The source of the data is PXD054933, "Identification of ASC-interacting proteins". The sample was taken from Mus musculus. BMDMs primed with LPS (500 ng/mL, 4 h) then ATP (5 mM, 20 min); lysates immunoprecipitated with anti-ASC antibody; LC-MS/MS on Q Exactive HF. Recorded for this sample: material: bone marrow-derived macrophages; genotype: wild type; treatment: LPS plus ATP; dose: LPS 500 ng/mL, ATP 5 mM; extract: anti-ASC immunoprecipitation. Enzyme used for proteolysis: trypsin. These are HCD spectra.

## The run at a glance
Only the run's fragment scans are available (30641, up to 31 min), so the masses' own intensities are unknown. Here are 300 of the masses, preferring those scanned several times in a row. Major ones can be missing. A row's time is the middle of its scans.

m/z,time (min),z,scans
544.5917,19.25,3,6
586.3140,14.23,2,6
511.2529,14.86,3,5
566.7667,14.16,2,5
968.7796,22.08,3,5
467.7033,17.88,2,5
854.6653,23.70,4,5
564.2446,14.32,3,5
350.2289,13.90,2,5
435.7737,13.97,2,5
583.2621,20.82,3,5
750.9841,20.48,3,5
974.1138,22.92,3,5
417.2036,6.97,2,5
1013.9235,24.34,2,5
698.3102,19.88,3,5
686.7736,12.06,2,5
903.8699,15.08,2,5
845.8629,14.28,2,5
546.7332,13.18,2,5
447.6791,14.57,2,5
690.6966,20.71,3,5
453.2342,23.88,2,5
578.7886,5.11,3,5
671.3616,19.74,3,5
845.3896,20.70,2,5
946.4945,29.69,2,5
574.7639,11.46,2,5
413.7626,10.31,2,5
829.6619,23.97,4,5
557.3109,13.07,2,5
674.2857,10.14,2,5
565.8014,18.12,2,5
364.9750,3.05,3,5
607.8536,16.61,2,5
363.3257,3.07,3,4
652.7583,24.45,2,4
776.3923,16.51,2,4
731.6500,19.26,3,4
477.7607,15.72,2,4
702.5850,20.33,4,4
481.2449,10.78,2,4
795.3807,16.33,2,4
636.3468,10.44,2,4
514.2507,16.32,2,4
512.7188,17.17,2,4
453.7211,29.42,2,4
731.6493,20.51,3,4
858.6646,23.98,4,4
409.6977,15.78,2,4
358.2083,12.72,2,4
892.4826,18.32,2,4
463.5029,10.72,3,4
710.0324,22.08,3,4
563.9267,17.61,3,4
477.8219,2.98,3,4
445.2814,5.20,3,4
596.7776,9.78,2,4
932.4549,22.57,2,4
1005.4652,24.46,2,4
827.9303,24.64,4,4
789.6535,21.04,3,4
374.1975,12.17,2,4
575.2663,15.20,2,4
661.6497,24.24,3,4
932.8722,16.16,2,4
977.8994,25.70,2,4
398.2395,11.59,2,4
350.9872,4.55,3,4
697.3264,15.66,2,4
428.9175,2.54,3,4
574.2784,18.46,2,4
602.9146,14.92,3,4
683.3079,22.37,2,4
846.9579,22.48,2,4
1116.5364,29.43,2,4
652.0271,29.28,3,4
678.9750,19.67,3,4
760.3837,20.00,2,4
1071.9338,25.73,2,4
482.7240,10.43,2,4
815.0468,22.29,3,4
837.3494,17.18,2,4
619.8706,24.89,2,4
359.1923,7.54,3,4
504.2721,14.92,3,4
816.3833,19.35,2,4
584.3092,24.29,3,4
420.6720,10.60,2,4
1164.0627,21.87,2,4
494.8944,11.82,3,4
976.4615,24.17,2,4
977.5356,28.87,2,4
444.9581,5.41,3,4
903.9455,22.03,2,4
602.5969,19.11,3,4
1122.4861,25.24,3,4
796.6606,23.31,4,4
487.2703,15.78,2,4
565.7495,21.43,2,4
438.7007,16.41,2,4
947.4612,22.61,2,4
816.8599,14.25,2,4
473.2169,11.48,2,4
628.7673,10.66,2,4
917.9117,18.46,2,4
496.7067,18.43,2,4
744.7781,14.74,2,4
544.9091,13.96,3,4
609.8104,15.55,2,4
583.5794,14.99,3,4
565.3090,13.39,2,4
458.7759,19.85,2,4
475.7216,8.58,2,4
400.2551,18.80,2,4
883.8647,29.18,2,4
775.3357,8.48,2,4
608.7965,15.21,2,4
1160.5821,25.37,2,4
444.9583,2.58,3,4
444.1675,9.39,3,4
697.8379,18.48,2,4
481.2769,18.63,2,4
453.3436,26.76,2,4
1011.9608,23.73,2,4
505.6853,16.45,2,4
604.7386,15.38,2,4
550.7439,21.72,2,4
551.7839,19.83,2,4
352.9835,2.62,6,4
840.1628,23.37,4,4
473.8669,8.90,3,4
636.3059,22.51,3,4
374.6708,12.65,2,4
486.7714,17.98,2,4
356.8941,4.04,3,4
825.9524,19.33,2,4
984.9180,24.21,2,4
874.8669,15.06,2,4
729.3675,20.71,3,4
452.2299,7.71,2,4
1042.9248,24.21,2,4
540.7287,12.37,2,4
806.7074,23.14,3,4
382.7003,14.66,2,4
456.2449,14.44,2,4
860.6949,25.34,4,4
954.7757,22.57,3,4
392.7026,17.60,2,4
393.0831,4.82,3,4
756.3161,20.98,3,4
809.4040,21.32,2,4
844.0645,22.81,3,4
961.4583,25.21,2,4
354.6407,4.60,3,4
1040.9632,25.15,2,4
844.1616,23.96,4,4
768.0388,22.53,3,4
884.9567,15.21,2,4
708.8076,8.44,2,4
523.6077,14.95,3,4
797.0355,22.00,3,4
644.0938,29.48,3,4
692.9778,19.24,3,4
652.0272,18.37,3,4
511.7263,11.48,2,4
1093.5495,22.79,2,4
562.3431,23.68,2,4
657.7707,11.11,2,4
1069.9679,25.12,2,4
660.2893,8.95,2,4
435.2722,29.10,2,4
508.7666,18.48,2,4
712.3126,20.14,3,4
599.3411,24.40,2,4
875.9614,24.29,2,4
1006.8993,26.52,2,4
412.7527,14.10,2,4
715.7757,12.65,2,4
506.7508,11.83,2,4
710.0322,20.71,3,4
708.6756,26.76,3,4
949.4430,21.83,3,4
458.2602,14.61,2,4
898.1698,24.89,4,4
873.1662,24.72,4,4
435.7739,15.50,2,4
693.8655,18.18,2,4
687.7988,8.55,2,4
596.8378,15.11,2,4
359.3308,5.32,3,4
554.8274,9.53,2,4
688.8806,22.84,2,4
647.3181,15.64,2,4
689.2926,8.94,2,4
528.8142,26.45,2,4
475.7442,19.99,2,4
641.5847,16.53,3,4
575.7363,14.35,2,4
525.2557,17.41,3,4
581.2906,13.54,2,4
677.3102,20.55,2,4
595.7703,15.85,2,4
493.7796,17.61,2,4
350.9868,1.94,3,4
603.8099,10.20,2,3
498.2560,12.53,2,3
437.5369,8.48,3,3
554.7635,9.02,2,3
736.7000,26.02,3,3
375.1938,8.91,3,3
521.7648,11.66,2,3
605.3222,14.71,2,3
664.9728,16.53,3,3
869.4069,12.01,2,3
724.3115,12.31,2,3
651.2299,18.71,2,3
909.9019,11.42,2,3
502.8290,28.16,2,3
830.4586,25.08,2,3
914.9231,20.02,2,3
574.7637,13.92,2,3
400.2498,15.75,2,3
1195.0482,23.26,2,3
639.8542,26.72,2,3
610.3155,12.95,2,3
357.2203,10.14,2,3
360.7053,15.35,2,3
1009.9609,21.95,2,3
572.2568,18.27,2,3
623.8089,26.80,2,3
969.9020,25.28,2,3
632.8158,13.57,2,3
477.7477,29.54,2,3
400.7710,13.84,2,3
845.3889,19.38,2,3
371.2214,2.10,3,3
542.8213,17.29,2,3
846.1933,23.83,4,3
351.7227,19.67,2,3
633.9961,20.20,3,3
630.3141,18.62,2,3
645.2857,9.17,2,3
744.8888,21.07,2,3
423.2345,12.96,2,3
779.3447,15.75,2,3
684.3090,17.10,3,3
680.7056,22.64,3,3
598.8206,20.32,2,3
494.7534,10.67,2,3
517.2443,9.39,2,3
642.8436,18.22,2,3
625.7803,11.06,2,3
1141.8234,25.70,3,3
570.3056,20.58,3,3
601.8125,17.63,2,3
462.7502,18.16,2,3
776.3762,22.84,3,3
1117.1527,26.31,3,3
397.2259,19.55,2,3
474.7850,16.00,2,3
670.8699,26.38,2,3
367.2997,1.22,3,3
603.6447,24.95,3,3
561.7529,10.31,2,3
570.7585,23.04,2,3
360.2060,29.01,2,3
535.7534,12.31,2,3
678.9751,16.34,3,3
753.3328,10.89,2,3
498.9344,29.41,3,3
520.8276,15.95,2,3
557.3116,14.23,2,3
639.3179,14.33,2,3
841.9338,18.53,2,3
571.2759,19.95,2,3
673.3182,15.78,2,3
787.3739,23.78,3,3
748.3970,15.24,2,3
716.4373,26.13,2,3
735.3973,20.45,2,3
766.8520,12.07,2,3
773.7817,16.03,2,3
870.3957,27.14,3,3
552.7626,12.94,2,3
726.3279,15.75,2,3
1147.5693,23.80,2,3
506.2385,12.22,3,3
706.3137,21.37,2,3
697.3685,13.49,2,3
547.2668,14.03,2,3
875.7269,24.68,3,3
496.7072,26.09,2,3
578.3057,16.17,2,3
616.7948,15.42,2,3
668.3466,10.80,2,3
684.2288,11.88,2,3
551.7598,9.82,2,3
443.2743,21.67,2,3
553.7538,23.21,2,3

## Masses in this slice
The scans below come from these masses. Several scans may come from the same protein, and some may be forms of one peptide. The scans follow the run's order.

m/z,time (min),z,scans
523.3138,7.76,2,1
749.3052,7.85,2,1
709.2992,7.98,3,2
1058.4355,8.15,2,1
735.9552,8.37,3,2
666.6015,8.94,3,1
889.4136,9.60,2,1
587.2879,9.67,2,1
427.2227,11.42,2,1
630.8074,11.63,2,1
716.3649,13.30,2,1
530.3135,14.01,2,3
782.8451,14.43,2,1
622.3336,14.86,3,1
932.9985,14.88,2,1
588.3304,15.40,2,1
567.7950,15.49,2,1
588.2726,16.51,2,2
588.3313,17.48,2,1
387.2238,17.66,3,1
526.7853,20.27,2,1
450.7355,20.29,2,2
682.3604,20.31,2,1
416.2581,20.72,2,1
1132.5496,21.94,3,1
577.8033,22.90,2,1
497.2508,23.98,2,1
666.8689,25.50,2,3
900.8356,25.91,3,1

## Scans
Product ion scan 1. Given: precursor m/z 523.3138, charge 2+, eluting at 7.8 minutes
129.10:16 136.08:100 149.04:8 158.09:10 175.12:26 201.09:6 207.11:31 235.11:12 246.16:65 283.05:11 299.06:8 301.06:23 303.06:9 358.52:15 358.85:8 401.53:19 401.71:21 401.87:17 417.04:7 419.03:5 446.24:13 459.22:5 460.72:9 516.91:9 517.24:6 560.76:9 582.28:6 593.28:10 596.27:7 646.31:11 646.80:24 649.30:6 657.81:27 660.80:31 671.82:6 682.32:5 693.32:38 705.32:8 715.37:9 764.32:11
Best candidate: not identified

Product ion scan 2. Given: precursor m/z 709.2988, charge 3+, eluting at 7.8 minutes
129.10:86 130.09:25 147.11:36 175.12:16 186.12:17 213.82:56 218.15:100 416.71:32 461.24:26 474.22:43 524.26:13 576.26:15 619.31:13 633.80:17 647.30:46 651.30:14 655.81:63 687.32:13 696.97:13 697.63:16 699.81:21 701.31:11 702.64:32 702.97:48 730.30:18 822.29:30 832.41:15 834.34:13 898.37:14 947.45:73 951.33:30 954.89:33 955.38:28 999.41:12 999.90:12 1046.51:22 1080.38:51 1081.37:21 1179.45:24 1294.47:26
Best candidate: KGTGDC[+58.0055]SDEEVDGKADGADAK
Probability: 90%
Source protein: Myosin-9 (Myh9, Q8VDD5)
What each peak is:
m/z 147.11: y1
m/z 218.15: y2
m/z 461.24: y5
m/z 576.26: y6
m/z 647.30: y7
m/z 832.41: y9
m/z 416.71: y9++
m/z 947.45: y10
m/z 474.22: y10++
m/z 1046.51: y11
m/z 834.34: y16++
m/z 999.41: y20++
m/z 186.12: b2
m/z 822.29: b8
m/z 951.33: b9
m/z 1080.38: b10
m/z 1179.45: b11
m/z 1294.47: b12
m/z 954.89: b19++
m/z 129.10: y1-H2O
m/z 130.09: y1-NH3
m/z 701.31: y14-H2O++

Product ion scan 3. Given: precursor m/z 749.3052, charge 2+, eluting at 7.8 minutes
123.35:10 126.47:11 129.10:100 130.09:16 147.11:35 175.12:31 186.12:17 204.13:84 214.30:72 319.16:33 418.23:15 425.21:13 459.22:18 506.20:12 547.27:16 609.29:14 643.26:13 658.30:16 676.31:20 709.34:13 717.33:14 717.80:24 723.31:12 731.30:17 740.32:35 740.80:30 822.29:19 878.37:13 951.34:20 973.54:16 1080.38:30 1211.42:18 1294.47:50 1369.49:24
Relative to scan 2, the neutral mass is about 628.28 Da lighter. Shared peaks include that scan's b2, b8, b9, b10, b12 and y1. Moved by the same mass: scan 2's y9 to 204.13 (y2 here), y10 to 319.16 (y3 here), y11 to 418.23 (y4 here).
Best candidate: KGTGDC[+58.0055]SDEEVDGK
Probability: 90%
Source protein: Myosin-9 (Myh9, Q8VDD5)
What each peak is:
m/z 147.11: y1
m/z 204.13: y2
m/z 319.16: y3
m/z 418.23: y4
m/z 547.27: y5
m/z 676.31: y6
m/z 878.37: y8
m/z 1369.49: y13
m/z 186.12: b2
m/z 459.22: b5
m/z 822.29: b8
m/z 951.34: b9
m/z 1080.38: b10
m/z 1294.47: b12
m/z 129.10: y1-H2O
m/z 130.09: y1-NH3

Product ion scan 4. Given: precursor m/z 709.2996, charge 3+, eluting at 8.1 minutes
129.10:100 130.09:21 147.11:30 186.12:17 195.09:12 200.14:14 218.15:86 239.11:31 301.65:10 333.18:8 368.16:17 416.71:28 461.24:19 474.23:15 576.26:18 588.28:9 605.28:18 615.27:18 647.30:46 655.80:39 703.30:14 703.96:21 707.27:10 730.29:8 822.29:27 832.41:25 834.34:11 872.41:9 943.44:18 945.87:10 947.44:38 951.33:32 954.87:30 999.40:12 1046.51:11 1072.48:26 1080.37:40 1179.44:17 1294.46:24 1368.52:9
Same precursor as scan 2 and at about the same time. Shared peaks include scan 2's y7, y9, y9++, y10, y10++, y11, y16++ and y20++.
Best candidate: KGTGDC[+58.0055]SDEEVDGKADGADAK
Probability: 90%
Source protein: Myosin-9 (Myh9, Q8VDD5)
What each peak is:
m/z 147.11: y1
m/z 218.15: y2
m/z 333.18: y3
m/z 461.24: y5
m/z 576.26: y6
m/z 647.30: y7
m/z 832.41: y9
m/z 416.71: y9++
m/z 947.44: y10
m/z 474.23: y10++
m/z 1046.51: y11
m/z 588.28: y12++
m/z 834.34: y16++
m/z 999.40: y20++
m/z 186.12: b2
m/z 707.27: b7
m/z 822.29: b8
m/z 951.33: b9
m/z 1080.37: b10
m/z 1179.44: b11
m/z 1294.46: b12
m/z 954.87: b19++
m/z 129.10: y1-H2O
m/z 130.09: y1-NH3
m/z 200.14: y2-H2O
m/z 945.87: b19-H2O++
m/z 703.30: prec-H2O+++

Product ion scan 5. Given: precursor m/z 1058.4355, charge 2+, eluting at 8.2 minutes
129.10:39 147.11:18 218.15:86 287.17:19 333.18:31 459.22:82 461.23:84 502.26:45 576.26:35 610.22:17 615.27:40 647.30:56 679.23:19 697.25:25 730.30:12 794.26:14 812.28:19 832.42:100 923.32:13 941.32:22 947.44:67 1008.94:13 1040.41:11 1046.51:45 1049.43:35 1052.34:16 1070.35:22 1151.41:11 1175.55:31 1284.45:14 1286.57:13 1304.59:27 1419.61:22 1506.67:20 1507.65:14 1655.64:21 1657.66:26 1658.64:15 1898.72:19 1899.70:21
Best candidate: KGTGDC[+47.9847]SDEEVDGKADGADAK
Probability: 40%
Alternative assignments: none of these, probability 60%
Source protein: Myosin-9 (Myh9, Q8VDD5), if the peptide is right
What each peak is:
m/z 147.11: y1
m/z 218.15: y2
m/z 333.18: y3
m/z 461.23: y5
m/z 576.26: y6
m/z 647.30: y7
m/z 832.42: y9
m/z 947.44: y10
m/z 1046.51: y11
m/z 1175.55: y12
m/z 1304.59: y13
m/z 1419.61: y14
m/z 1506.67: y15
m/z 1657.66: y16
m/z 287.17: b3
m/z 459.22: b5
m/z 610.22: b6
m/z 697.25: b7
m/z 812.28: b8
m/z 941.32: b9
m/z 1070.35: b10
m/z 1284.45: b12
m/z 1655.64: b16
m/z 1898.72: b19
m/z 129.10: y1-H2O
m/z 1286.57: y13-H2O
m/z 679.23: b7-H2O
m/z 794.26: b8-H2O
m/z 923.32: b9-H2O
m/z 1052.34: b10-H2O
m/z 1151.41: b11-H2O
m/z 1049.43: prec-H2O++

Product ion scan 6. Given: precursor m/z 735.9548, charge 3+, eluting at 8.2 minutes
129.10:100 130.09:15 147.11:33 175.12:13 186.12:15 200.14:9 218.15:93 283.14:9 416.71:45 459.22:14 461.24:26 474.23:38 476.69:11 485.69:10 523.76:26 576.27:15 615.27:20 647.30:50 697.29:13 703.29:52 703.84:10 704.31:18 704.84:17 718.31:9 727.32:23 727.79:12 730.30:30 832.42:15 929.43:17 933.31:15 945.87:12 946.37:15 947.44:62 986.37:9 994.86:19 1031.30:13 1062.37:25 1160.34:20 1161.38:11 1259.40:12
Relative to scan 4, this peptide measures about 79.97 Da heavier. Recurring here: that scan's y2, y5, y6, y7, y9, y9++, y10 and y10++. Moved by the same mass, divided by the ion's charge: scan 4's b9 to 1031.30, b10 to 1160.34, b11 to 1259.40, b19++ to 994.86.
Best candidate: KGTGDC[+58.0055]S[+79.9663]DEEVDGKADGADAK
Probability: 85%
Alternative assignments: none of these, probability 15%
Source protein: Myosin-9 (Myh9, Q8VDD5)
What each peak is:
m/z 147.11: y1
m/z 218.15: y2
m/z 461.24: y5
m/z 576.27: y6
m/z 647.30: y7
m/z 832.42: y9
m/z 416.71: y9++
m/z 947.44: y10
m/z 474.23: y10++
m/z 523.76: y11++
m/z 186.12: b2
m/z 459.22: b5
m/z 1031.30: b9
m/z 1160.34: b10
m/z 1259.40: b11
m/z 994.86: b19++
m/z 129.10: y1-H2O
m/z 130.09: y1-NH3
m/z 200.14: y2-H2O
m/z 929.43: y10-H2O
m/z 933.31: b9-H3PO4
m/z 1062.37: b10-H3PO4
m/z 945.87: b19-H3PO4++
m/z 703.29: prec-H3PO4+++
m/z 946.37: b19-H3PO4++ iso1

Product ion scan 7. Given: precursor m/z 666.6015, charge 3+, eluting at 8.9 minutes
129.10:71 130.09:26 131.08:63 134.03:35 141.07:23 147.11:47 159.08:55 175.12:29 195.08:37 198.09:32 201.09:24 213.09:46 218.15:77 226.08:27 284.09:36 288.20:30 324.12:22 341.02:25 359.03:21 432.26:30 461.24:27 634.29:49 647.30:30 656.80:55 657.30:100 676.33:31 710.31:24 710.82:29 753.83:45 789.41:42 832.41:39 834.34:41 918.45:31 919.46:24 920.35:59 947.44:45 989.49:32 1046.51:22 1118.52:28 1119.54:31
Relative to scan 2, the neutral mass is about 128.09 Da lighter. Shared peaks include that scan's y1, y2, y5, y7, y9, y10, y11 and y16++.
Best candidate: GTGDC[+58.0055]SDEEVDGKADGADAK
Probability: 90%
Source protein: Myosin-9 (Myh9, Q8VDD5)
What each peak is:
m/z 147.11: y1
m/z 218.15: y2
m/z 461.24: y5
m/z 647.30: y7
m/z 832.41: y9
m/z 947.44: y10
m/z 1046.51: y11
m/z 710.31: y14++
m/z 753.83: y15++
m/z 834.34: y16++
m/z 920.35: y18++
m/z 159.08: b2
m/z 129.10: y1-H2O
m/z 130.09: y1-NH3
m/z 141.07: b2-H2O
m/z 198.09: b3-H2O
m/z 131.08: a2
m/z 710.82: y14++ iso1

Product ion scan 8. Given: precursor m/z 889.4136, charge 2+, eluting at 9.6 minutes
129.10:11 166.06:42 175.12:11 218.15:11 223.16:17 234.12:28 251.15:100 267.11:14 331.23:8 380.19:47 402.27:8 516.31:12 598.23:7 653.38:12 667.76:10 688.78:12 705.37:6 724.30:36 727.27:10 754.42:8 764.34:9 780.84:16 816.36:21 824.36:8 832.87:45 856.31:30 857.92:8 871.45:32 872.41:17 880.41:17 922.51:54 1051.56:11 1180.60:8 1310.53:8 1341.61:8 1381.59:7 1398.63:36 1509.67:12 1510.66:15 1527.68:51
Best candidate: IHEGC[+58.0055]EEPATHNALAK
Probability: 90%
Source protein: Clathrin heavy chain 1 (Cltc, Q68FD5)
What each peak is:
m/z 218.15: y2
m/z 331.23: y3
m/z 402.27: y4
m/z 516.31: y5
m/z 653.38: y6
m/z 754.42: y7
m/z 922.51: y9
m/z 1051.56: y10
m/z 1180.60: y11
m/z 1341.61: y12
m/z 1398.63: y13
m/z 1527.68: y14
m/z 764.34: y14++
m/z 832.87: y15++
m/z 251.15: b2
m/z 380.19: b3
m/z 598.23: b5
m/z 727.27: b6
m/z 856.31: b7
m/z 688.78: b12++
m/z 724.30: b13++
m/z 780.84: b14++
m/z 816.36: b15++
m/z 129.10: y1-H2O
m/z 1509.67: y14-H2O
m/z 1510.66: y14-NH3
m/z 824.36: y15-NH3++
m/z 223.16: a2
m/z 880.41: prec-H2O++
m/z 267.11: HE internal

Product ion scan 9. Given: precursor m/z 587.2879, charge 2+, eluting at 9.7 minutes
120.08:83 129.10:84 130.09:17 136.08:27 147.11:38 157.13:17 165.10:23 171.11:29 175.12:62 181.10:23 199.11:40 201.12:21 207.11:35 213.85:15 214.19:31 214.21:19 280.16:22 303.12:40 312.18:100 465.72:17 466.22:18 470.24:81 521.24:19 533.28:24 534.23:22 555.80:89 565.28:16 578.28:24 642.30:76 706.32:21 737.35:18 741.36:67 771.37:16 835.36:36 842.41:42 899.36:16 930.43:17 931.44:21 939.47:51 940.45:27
Best candidate: FSPTVSQDHR
Probability: 99%
Source protein: E3 ubiquitin-protein ligase RNF213 (Rnf213, E9Q555)
What each peak is:
m/z 175.12: y1
m/z 312.18: y2
m/z 642.30: y5
m/z 741.36: y6
m/z 842.41: y7
m/z 939.47: y8
m/z 470.24: y8++
m/z 207.11: a2
m/z 578.28: prec-H2O++
m/z 171.11: PT-CO internal
m/z 181.10: PT-H2O internal
m/z 199.11: PT internal
m/z 201.12: TV internal
m/z 120.08: imm. F

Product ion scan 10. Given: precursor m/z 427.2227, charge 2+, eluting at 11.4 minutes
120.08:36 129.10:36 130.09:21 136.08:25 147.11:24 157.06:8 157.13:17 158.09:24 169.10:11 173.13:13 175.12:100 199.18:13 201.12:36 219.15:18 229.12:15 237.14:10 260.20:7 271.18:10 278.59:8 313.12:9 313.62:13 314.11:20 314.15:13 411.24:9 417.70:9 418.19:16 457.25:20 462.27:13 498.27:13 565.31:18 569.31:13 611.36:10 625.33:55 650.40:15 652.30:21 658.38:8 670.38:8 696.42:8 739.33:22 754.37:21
Best candidate: VEYSSIR
Probability: 95%
Source protein: E3 ubiquitin-protein ligase RNF213 (Rnf213, E9Q555)
What each peak is:
m/z 175.12: y1
m/z 462.27: y4
m/z 625.33: y5
m/z 754.37: y6
m/z 229.12: b2
m/z 158.09: y1-NH3
m/z 271.18: y2-NH3
m/z 201.12: a2
m/z 136.08: imm. Y

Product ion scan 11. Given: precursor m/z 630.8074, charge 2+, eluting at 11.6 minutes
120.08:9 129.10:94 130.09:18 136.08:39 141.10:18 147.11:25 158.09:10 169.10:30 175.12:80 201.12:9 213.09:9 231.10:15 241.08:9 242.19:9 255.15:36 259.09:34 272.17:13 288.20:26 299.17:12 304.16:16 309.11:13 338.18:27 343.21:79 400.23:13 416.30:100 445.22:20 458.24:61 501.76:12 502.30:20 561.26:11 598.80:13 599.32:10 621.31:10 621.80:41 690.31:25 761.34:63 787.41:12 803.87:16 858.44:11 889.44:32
Best candidate: EEIKAEQEER
Probability: 99%
Source protein: EF-hand domain-containing protein D2 (Efhd2, Q9D8Y0)
What each peak is:
m/z 175.12: y1
m/z 304.16: y2
m/z 561.26: y4
m/z 690.31: y5
m/z 761.34: y6
m/z 889.44: y7
m/z 445.22: y7++
m/z 501.76: y8++
m/z 259.09: b2
m/z 158.09: y1-NH3
m/z 241.08: b2-H2O
m/z 231.10: a2
m/z 621.80: prec-H2O++

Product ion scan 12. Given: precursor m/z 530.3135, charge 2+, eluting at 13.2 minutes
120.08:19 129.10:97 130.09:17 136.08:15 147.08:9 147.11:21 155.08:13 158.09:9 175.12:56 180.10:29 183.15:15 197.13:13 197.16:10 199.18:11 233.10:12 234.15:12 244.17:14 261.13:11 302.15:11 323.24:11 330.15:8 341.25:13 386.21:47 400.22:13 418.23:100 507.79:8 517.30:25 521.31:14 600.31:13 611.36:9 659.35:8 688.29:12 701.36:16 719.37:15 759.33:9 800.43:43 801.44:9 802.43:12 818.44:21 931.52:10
Best candidate: not identified

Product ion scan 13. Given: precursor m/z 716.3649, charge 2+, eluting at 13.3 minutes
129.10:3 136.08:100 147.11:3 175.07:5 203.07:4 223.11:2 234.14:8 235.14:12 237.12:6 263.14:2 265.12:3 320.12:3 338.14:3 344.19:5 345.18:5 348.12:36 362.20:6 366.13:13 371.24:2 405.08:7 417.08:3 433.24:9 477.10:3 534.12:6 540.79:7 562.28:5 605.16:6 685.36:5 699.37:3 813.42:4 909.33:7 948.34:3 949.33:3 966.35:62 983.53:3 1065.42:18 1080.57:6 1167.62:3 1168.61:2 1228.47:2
Best candidate: TYSPGLQGQEPVR
Probability: 99%
Source protein: E3 ubiquitin-protein ligase RNF213 (Rnf213, E9Q555)
What each peak is:
m/z 371.24: y3
m/z 685.36: y6
m/z 813.42: y7
m/z 983.53: y9
m/z 1080.57: y10
m/z 540.79: y10++
m/z 1167.62: y11
m/z 265.12: b2
m/z 237.12: a2
m/z 136.08: imm. Y

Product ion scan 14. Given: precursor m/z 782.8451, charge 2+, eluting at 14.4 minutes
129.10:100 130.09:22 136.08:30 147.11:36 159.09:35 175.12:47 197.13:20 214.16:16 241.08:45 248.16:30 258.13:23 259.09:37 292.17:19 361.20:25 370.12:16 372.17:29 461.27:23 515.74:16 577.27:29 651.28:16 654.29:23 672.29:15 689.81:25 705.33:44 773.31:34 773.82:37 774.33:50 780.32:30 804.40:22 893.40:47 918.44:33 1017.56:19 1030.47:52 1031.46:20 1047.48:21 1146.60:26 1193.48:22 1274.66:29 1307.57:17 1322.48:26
Best candidate: WANYHLENAGC[+58.0055]TK
Probability: 90%
Source protein: Plastin-2 (Lcp1, Q61233)
What each peak is:
m/z 147.11: y1
m/z 248.16: y2
m/z 651.28: y6
m/z 780.32: y7
m/z 893.40: y8
m/z 1030.47: y9
m/z 515.74: y9++
m/z 1307.57: y11
m/z 654.29: y11++
m/z 689.81: y12++
m/z 258.13: b2
m/z 372.17: b3
m/z 672.29: b5
m/z 129.10: y1-H2O
m/z 130.09: y1-NH3
m/z 774.33: prec-NH3++
m/z 136.08: imm. Y
m/z 159.09: imm. W

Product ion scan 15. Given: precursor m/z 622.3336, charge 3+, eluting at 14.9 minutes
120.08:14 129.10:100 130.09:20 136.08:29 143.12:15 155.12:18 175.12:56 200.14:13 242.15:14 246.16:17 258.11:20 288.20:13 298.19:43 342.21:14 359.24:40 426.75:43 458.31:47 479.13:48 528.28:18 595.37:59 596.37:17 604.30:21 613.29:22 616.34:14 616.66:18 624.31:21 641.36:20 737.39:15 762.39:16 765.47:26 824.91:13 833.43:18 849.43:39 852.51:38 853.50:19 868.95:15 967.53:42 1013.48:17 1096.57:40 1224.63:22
Best candidate: KAAAGELQEDSGLHVLAR
Probability: 99%
Source protein: a variant or close relative of EF-hand domain-containing protein D2 (Efhd2, Q9D8Y0)
What each peak is:
m/z 175.12: y1
m/z 246.16: y2
m/z 359.24: y3
m/z 458.31: y4
m/z 595.37: y5
m/z 298.19: y5++
m/z 765.47: y7
m/z 852.51: y8
m/z 426.75: y8++
m/z 967.53: y9
m/z 1096.57: y10
m/z 1224.63: y11
m/z 762.39: y14++
m/z 833.43: y16++
m/z 868.95: y17++
m/z 200.14: b2
m/z 342.21: b4
m/z 528.28: b6
m/z 641.36: b7
m/z 604.30: y11-NH3++
m/z 616.66: prec-NH3+++
m/z 242.15: LQ internal
m/z 258.11: QE internal

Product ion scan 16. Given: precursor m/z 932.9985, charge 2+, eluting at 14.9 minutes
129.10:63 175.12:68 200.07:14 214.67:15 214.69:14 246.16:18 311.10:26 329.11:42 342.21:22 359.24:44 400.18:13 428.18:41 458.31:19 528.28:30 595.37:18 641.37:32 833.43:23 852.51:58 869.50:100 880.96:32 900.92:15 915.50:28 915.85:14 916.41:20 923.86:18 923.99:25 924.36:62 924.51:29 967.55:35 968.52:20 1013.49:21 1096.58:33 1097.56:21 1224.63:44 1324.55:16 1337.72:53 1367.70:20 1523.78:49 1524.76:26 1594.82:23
The same neutral mass as scan 15, in a different charge state and at about the same time. The peaks in common include that scan's y3, y4, y5, y8, y9, y10, y11 and y16++.
Best candidate: KAAAGELQEDSGLHVLAR
Probability: 99%
Source protein: a variant or close relative of EF-hand domain-containing protein D2 (Efhd2, Q9D8Y0)
What each peak is:
m/z 175.12: y1
m/z 246.16: y2
m/z 359.24: y3
m/z 458.31: y4
m/z 595.37: y5
m/z 852.51: y8
m/z 967.55: y9
m/z 1096.58: y10
m/z 1224.63: y11
m/z 1337.72: y12
m/z 1523.78: y14
m/z 1594.82: y15
m/z 833.43: y16++
m/z 342.21: b4
m/z 528.28: b6
m/z 641.37: b7
m/z 1013.49: b10
m/z 923.99: prec-H2O++

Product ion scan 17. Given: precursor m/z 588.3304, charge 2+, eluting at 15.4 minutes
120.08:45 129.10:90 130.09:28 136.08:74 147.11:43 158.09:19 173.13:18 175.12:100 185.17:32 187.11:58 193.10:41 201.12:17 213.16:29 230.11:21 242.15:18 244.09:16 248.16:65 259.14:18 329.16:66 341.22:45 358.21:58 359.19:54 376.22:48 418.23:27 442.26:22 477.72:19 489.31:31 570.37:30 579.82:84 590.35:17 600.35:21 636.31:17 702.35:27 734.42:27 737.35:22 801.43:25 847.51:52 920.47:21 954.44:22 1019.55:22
Best candidate: RGDLP[Oxidation]FVVTR
Probability: 75%
Alternative assignments: none of these, probability 25%
Source protein: Myosin-9 (Myh9, Q8VDD5), if the peptide is right
What each peak is:
m/z 175.12: y1
m/z 734.42: y6
m/z 847.51: y7
m/z 1019.55: y9
m/z 329.16: b3
m/z 702.35: b6
m/z 801.43: b7
m/z 158.09: y1-NH3
m/z 259.14: y2-NH3
m/z 358.21: y3-NH3
m/z 359.19: y6-NH3++
m/z 579.82: prec-NH3++
m/z 173.13: VT-CO internal
m/z 201.12: VT internal
m/z 120.08: imm. F

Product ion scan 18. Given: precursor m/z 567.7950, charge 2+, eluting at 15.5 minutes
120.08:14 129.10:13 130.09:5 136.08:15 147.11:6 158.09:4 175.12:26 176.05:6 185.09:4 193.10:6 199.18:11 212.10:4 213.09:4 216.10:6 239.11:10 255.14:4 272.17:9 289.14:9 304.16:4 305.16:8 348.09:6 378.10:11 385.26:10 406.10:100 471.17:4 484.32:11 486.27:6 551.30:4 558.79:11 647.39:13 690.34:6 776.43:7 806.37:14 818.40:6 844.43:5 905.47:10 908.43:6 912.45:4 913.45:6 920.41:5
Best candidate: QTEEYVLPR
Probability: 99%
Source protein: Glutamine-dependent NAD(+) synthetase (Nadsyn1, Q711T7)
What each peak is:
m/z 175.12: y1
m/z 272.17: y2
m/z 385.26: y3
m/z 484.32: y4
m/z 647.39: y5
m/z 776.43: y6
m/z 905.47: y7
m/z 158.09: y1-NH3
m/z 255.14: y2-NH3
m/z 212.10: b2-H2O
m/z 213.09: b2-NH3
m/z 471.17: b4-NH3
m/z 558.79: prec-H2O++
m/z 136.08: imm. Y

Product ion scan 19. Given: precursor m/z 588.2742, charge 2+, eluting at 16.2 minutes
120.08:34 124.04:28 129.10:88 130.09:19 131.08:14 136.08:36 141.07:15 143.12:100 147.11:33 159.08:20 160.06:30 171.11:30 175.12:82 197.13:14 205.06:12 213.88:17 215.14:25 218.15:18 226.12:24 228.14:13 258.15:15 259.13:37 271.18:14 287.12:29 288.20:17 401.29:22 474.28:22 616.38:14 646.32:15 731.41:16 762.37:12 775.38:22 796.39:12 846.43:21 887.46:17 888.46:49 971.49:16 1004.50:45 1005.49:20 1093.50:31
Best candidate: GM[Oxidation]EFVQSFSK
Probability: 60%
Alternative assignments: none of these, probability 40%
Source protein: E3 ubiquitin-protein ligase RNF213 (Rnf213, E9Q555), if the peptide is right
What each peak is:
m/z 147.11: y1
m/z 971.49: y8
m/z 205.06: b2
m/z 129.10: y1-H2O
m/z 130.09: y1-NH3
m/z 141.07: b2-CH4SO
m/z 120.08: imm. F
Another precursor seems to contribute: GLGTDDNTLIR/2 at m/z 587.81, with b2 171.11, y1 175.12, b3 228.14, y2 288.20, y3 401.29, y6 731.41, y7 846.43, y9 1004.50

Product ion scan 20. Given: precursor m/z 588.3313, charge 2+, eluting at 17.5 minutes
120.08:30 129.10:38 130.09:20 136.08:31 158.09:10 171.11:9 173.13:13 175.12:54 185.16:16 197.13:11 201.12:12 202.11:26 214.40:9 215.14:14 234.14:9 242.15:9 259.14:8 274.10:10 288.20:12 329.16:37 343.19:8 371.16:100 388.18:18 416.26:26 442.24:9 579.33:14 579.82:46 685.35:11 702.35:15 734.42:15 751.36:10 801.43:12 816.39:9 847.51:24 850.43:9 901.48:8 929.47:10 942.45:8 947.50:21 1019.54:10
Best candidate: RGDLP[Oxidation]FVVTR
Probability: 75%
Alternative assignments: none of these, probability 25%
Source protein: Myosin-9 (Myh9, Q8VDD5), if the peptide is right
What each peak is:
m/z 175.12: y1
m/z 734.42: y6
m/z 847.51: y7
m/z 1019.54: y9
m/z 329.16: b3
m/z 442.24: b4
m/z 702.35: b6
m/z 801.43: b7
m/z 158.09: y1-NH3
m/z 259.14: y2-NH3
m/z 579.33: prec-H2O++
m/z 579.82: prec-NH3++
m/z 120.08: imm. F

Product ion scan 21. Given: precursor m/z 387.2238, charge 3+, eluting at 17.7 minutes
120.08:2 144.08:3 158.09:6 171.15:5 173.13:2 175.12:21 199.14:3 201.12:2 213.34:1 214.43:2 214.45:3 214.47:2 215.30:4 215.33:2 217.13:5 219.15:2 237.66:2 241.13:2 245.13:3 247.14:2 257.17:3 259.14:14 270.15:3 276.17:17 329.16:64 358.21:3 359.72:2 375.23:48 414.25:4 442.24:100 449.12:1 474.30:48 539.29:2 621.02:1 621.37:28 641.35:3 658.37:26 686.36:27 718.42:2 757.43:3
Best candidate: RGDLPFVVTR
Probability: 99%
Source protein: Myosin-9 (Myh9, Q8VDD5)
What each peak is:
m/z 175.12: y1
m/z 276.17: y2
m/z 375.23: y3
m/z 474.30: y4
m/z 237.66: y4++
m/z 621.37: y5
m/z 718.42: y6
m/z 359.72: y6++
m/z 329.16: b3
m/z 442.24: b4
m/z 539.29: b5
m/z 270.15: b5++
m/z 686.36: b6
m/z 158.09: y1-NH3
m/z 259.14: y2-NH3
m/z 358.21: y3-NH3
m/z 414.25: a4
m/z 658.37: a6
m/z 171.15: VV-CO internal
m/z 173.13: VT-CO internal
m/z 199.14: VV internal
m/z 201.12: VT internal
m/z 217.13: PF-CO internal
m/z 219.15: FV-CO internal
m/z 245.13: PF internal
m/z 247.14: FV internal
m/z 120.08: imm. F

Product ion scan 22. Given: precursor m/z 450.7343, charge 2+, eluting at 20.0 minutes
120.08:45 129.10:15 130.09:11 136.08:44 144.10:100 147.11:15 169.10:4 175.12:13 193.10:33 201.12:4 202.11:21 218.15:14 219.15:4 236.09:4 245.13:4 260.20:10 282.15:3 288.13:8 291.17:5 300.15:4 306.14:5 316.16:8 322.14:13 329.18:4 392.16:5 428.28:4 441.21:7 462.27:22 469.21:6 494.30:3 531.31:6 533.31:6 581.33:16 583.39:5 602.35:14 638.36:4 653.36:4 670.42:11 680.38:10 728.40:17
Best candidate: GYFAPFAK
Probability: 99%
Source protein: E3 ubiquitin-protein ligase RNF213 (Rnf213, E9Q555)
What each peak is:
m/z 147.11: y1
m/z 218.15: y2
m/z 462.27: y4
m/z 533.31: y5
m/z 680.38: y6
m/z 129.10: y1-H2O
m/z 130.09: y1-NH3
m/z 201.12: y2-NH3
m/z 193.10: a2
m/z 316.16: FAP internal
m/z 120.08: imm. F
m/z 136.08: imm. Y

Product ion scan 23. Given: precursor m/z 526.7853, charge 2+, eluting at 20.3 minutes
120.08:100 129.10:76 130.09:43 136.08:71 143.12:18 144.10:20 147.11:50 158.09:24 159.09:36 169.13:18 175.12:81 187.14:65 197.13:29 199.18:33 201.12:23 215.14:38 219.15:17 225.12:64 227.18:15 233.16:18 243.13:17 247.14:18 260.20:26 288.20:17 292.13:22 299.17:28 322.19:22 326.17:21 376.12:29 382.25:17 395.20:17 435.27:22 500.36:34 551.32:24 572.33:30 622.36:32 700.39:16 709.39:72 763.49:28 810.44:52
Best candidate: [Acetyl]-SLTSAYQLK
Probability: 99%
Source protein: Nck-associated protein 1-like (Nckap1l, Q8K1X4)
What each peak is:
m/z 147.11: y1
m/z 260.20: y2
m/z 551.32: y4
m/z 622.36: y5
m/z 709.39: y6
m/z 810.44: y7
m/z 243.13: b2
m/z 129.10: y1-H2O
m/z 130.09: y1-NH3
m/z 225.12: b2-H2O
m/z 326.17: b3-H2O
m/z 215.14: a2
m/z 136.08: imm. Y

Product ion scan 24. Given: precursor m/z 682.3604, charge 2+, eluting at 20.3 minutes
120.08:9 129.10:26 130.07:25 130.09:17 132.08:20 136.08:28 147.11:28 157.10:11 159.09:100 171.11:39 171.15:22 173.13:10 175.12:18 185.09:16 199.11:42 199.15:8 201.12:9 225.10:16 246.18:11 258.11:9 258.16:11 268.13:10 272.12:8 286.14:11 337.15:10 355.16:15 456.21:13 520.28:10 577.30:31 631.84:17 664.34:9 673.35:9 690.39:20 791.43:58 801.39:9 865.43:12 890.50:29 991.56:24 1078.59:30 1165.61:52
Best candidate: TPSSTVTLGC[+58.0055]LVK
Probability: 90%
What each peak is:
m/z 147.11: y1
m/z 246.18: y2
m/z 520.28: y4
m/z 577.30: y5
m/z 690.39: y6
m/z 791.43: y7
m/z 890.50: y8
m/z 991.56: y9
m/z 1078.59: y10
m/z 1165.61: y11
m/z 631.84: y12++
m/z 199.11: b2
m/z 286.14: b3
m/z 129.10: y1-H2O
m/z 130.09: y1-NH3
m/z 268.13: b3-H2O
m/z 355.16: b4-H2O
m/z 456.21: b5-H2O
m/z 171.11: a2
m/z 673.35: prec-H2O++
m/z 157.10: PS-CO internal
m/z 173.13: TV-CO internal
m/z 185.09: PS internal
m/z 201.12: TV internal
m/z 272.12: PSS internal

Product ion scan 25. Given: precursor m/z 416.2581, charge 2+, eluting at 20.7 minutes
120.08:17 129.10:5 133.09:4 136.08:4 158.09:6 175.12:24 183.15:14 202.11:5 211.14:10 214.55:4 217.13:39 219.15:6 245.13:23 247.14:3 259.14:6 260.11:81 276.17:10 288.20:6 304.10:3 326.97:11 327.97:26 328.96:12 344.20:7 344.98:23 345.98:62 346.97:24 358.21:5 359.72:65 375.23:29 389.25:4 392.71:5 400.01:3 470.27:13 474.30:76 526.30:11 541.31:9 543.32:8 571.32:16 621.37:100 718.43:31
Against scan 21, the neutral mass is about 328.15 Da lighter. Recurring here: scan 21's y1, y2, y3, y4, y5, y6 and y6++. Moved by the same mass: scan 21's b5 to 211.14 (b2 here), b6 to 358.21 (b3 here).
Best candidate: LPFVVTR
Probability: 99%
Source protein: Myosin-9 (Myh9, Q8VDD5)
What each peak is:
m/z 175.12: y1
m/z 276.17: y2
m/z 375.23: y3
m/z 474.30: y4
m/z 621.37: y5
m/z 718.43: y6
m/z 359.72: y6++
m/z 211.14: b2
m/z 358.21: b3
m/z 158.09: y1-NH3
m/z 259.14: y2-NH3
m/z 183.15: a2
m/z 217.13: PF-CO internal
m/z 219.15: FV-CO internal
m/z 245.13: PF internal
m/z 247.14: FV internal
m/z 344.20: PFV internal
m/z 120.08: imm. F

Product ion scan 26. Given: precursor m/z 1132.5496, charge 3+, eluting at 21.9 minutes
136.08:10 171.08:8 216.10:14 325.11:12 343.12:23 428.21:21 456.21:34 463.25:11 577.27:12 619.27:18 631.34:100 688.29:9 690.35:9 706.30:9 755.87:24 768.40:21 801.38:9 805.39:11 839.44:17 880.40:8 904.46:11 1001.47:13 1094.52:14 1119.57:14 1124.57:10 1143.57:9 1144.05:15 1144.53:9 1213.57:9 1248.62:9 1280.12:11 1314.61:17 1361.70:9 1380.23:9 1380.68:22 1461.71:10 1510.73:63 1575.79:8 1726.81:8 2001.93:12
Best candidate: QSSGLYSLSSVVSVTSSSQ[+0.9840]PVTC[+58.0055]NVAHPATNTK
Probability: 90%
What each peak is:
m/z 631.34: y6
m/z 768.40: y7
m/z 839.44: y8
m/z 1213.57: y11
m/z 1314.61: y12
m/z 1510.73: y14
m/z 755.87: y14++
m/z 1726.81: y16
m/z 2001.93: y19
m/z 1001.47: y19++
m/z 1094.52: y21++
m/z 1144.05: y22++
m/z 1380.68: y27++
m/z 216.10: b2
m/z 343.12: b4-NH3
m/z 456.21: b5-NH3
m/z 619.27: b6-NH3
m/z 706.30: b7-NH3
m/z 136.08: imm. Y

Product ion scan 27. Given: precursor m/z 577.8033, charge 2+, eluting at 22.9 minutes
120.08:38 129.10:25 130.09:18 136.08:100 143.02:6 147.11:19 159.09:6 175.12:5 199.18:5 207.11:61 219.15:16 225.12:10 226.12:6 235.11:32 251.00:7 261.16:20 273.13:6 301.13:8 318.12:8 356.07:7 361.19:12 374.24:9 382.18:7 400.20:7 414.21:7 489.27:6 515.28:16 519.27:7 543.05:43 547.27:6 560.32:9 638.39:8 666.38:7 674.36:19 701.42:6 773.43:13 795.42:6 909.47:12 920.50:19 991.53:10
Best candidate: YAFVNWINK
Probability: 99%
Source protein: Plastin-2 (Lcp1, Q61233) (or a close relative)
What each peak is:
m/z 147.11: y1
m/z 261.16: y2
m/z 374.24: y3
m/z 560.32: y4
m/z 674.36: y5
m/z 773.43: y6
m/z 920.50: y7
m/z 991.53: y8
m/z 235.11: b2
m/z 382.18: b3
m/z 129.10: y1-H2O
m/z 130.09: y1-NH3
m/z 207.11: a2
m/z 273.13: NW-CO internal
m/z 301.13: NW internal
m/z 361.19: FVN internal
m/z 400.20: VNW internal
m/z 414.21: NWI internal
m/z 547.27: FVNW internal
m/z 120.08: imm. F
m/z 136.08: imm. Y
m/z 159.09: imm. W

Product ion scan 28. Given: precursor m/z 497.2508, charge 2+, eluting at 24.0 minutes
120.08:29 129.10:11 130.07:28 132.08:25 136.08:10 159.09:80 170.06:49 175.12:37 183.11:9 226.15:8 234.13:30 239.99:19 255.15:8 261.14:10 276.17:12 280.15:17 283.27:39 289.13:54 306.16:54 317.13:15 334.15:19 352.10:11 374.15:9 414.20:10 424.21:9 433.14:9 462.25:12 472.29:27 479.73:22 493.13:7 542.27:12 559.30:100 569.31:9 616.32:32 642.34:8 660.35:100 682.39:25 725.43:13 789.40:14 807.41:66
Best candidate: WFTPWTR
Probability: 99%
Source protein: Glutamine-dependent NAD(+) synthetase (Nadsyn1, Q711T7)
What each peak is:
m/z 175.12: y1
m/z 276.17: y2
m/z 462.25: y3
m/z 559.30: y4
m/z 280.15: y4++
m/z 660.35: y5
m/z 807.41: y6
m/z 334.15: b2
m/z 542.27: y4-NH3
m/z 642.34: y5-H2O
m/z 789.40: y6-H2O
m/z 306.16: a2
m/z 120.08: imm. F
m/z 159.09: imm. W

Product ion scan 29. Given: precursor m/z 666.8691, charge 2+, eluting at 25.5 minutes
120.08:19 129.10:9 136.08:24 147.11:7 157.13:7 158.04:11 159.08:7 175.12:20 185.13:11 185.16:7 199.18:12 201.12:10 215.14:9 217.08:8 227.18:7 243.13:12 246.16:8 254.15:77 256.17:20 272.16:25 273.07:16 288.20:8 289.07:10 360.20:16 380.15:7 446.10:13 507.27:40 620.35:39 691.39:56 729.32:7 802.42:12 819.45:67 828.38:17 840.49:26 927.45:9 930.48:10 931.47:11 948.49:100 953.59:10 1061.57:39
Best candidate: ASLLEQALFNAR
Probability: 99%
Source protein: Microtubule-actin cross-linking factor 1, isoforms 6/7 (Macf1, Q69ZZ9)
What each peak is:
m/z 175.12: y1
m/z 246.16: y2
m/z 360.20: y3
m/z 507.27: y4
m/z 620.35: y5
m/z 691.39: y6
m/z 819.45: y7
m/z 948.49: y8
m/z 1061.57: y9
m/z 159.08: b2
m/z 272.16: b3
m/z 802.42: y7-NH3
m/z 930.48: y8-H2O
m/z 254.15: b3-H2O
m/z 157.13: AL-CO internal
m/z 185.13: AL internal
m/z 199.18: LL-CO internal
m/z 201.12: SL internal
m/z 215.14: LE-CO internal
m/z 227.18: LL internal
m/z 243.13: LE internal
m/z 120.08: imm. F

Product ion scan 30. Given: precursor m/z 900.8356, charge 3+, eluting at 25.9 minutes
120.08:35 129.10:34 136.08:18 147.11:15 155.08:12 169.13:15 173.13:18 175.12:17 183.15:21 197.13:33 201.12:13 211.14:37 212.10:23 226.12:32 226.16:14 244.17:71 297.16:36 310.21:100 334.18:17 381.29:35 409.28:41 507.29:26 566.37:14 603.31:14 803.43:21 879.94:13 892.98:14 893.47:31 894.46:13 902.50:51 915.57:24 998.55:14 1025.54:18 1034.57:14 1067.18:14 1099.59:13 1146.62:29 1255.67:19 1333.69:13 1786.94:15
Best candidate: VPLVPQAPLPNIQAYLQSHYQVPK
Probability: 90%
Source protein: E3 ubiquitin-protein ligase RNF213 (Rnf213, E9Q555)
What each peak is:
m/z 147.11: y1
m/z 244.17: y2
m/z 1099.59: y9
m/z 1333.69: y11
m/z 893.47: y15++
m/z 1146.62: y20++
m/z 197.13: b2
m/z 310.21: b3
m/z 409.28: b4
m/z 915.57: b9
m/z 129.10: y1-H2O
m/z 226.16: y2-H2O
m/z 1025.54: y18-NH3++
m/z 169.13: a2
m/z 381.29: a4
m/z 183.15: PL-CO internal
m/z 211.14: PL internal
m/z 212.10: PN internal
m/z 226.12: PQ internal
m/z 297.16: PQA internal
m/z 507.29: PQAPL internal
m/z 136.08: imm. Y

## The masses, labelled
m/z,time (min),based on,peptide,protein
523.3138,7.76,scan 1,unlabelled,-
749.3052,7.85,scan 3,KGTGDC[+58.0055]SDEEVDGK,Myh9
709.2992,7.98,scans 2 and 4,KGTGDC[+58.0055]SDEEVDGKADGADAK,Myh9
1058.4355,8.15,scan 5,KGTGDC[+47.9847]SDEEVDGKADGADAK (only a guess),"Myh9, if the peptide is right"
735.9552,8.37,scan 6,KGTGDC[+58.0055]S[+79.9663]DEEVDGKADGADAK,Myh9
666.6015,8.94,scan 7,GTGDC[+58.0055]SDEEVDGKADGADAK,Myh9
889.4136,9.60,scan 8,IHEGC[+58.0055]EEPATHNALAK,Cltc
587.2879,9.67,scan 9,FSPTVSQDHR,Rnf213
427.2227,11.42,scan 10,VEYSSIR,Rnf213
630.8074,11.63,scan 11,EEIKAEQEER,Efhd2
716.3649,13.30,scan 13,TYSPGLQGQEPVR,Rnf213
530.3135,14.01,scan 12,unlabelled,-
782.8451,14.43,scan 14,WANYHLENAGC[+58.0055]TK,Lcp1
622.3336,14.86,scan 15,KAAAGELQEDSGLHVLAR,a variant or close relative of Efhd2
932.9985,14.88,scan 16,KAAAGELQEDSGLHVLAR,a variant or close relative of Efhd2
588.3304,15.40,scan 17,RGDLP[Oxidation]FVVTR (uncertain),"Myh9, if the peptide is right"
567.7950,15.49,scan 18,QTEEYVLPR,Nadsyn1
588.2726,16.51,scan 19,GM[Oxidation]EFVQSFSK (uncertain),"Rnf213, if the peptide is right"
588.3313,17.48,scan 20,RGDLP[Oxidation]FVVTR (uncertain),"Myh9, if the peptide is right"
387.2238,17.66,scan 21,RGDLPFVVTR,Myh9
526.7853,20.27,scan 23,[Acetyl]-SLTSAYQLK,Nckap1l
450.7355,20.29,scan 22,GYFAPFAK,Rnf213
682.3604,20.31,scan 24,TPSSTVTLGC[+58.0055]LVK,-
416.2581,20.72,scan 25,LPFVVTR,Myh9
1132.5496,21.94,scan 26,QSSGLYSLSSVVSVTSSSQ[+0.9840]PVTC[+58.0055]NVAHPATNTK,-
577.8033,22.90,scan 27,YAFVNWINK,Lcp1 (or a close relative)
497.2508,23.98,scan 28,WFTPWTR,Nadsyn1
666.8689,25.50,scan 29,ASLLEQALFNAR,Macf1
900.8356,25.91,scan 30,VPLVPQAPLPNIQAYLQSHYQVPK,Rnf213

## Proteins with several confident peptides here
- Scans 2, 3, 4, 6, 7, 21 and 25: 5 peptides of Myosin-9 (Myh9, Q8VDD5). These scans cover residues 1923-1932 and 1937-1957 of its 1960 residues. Scans 5, 17 and 20 may belong here too.
- Scans 9, 10, 13, 22 and 30: 5 peptides of E3 ubiquitin-protein ligase RNF213 (Rnf213, E9Q555). These scans cover residues 1910-1933, 2891-2898, 3993-4002, 4156-4168 and 4747-4753 of its 5148 residues. Scan 19 may belong here too.
- Scans 11, 15 and 16: 2 peptides of EF-hand domain-containing protein D2 (Efhd2, Q9D8Y0) or of its close relatives.
- Scans 14 and 27: 2 peptides of Plastin-2 (Lcp1, Q61233). These scans cover residues 124-132 and 273-285 of its 627 residues. 1 of the peptides could also come from a close relative.
- Scans 18 and 28: 2 peptides of Glutamine-dependent NAD(+) synthetase (Nadsyn1, Q711T7). These scans cover residues 128-134 and 137-145 of its 725 residues.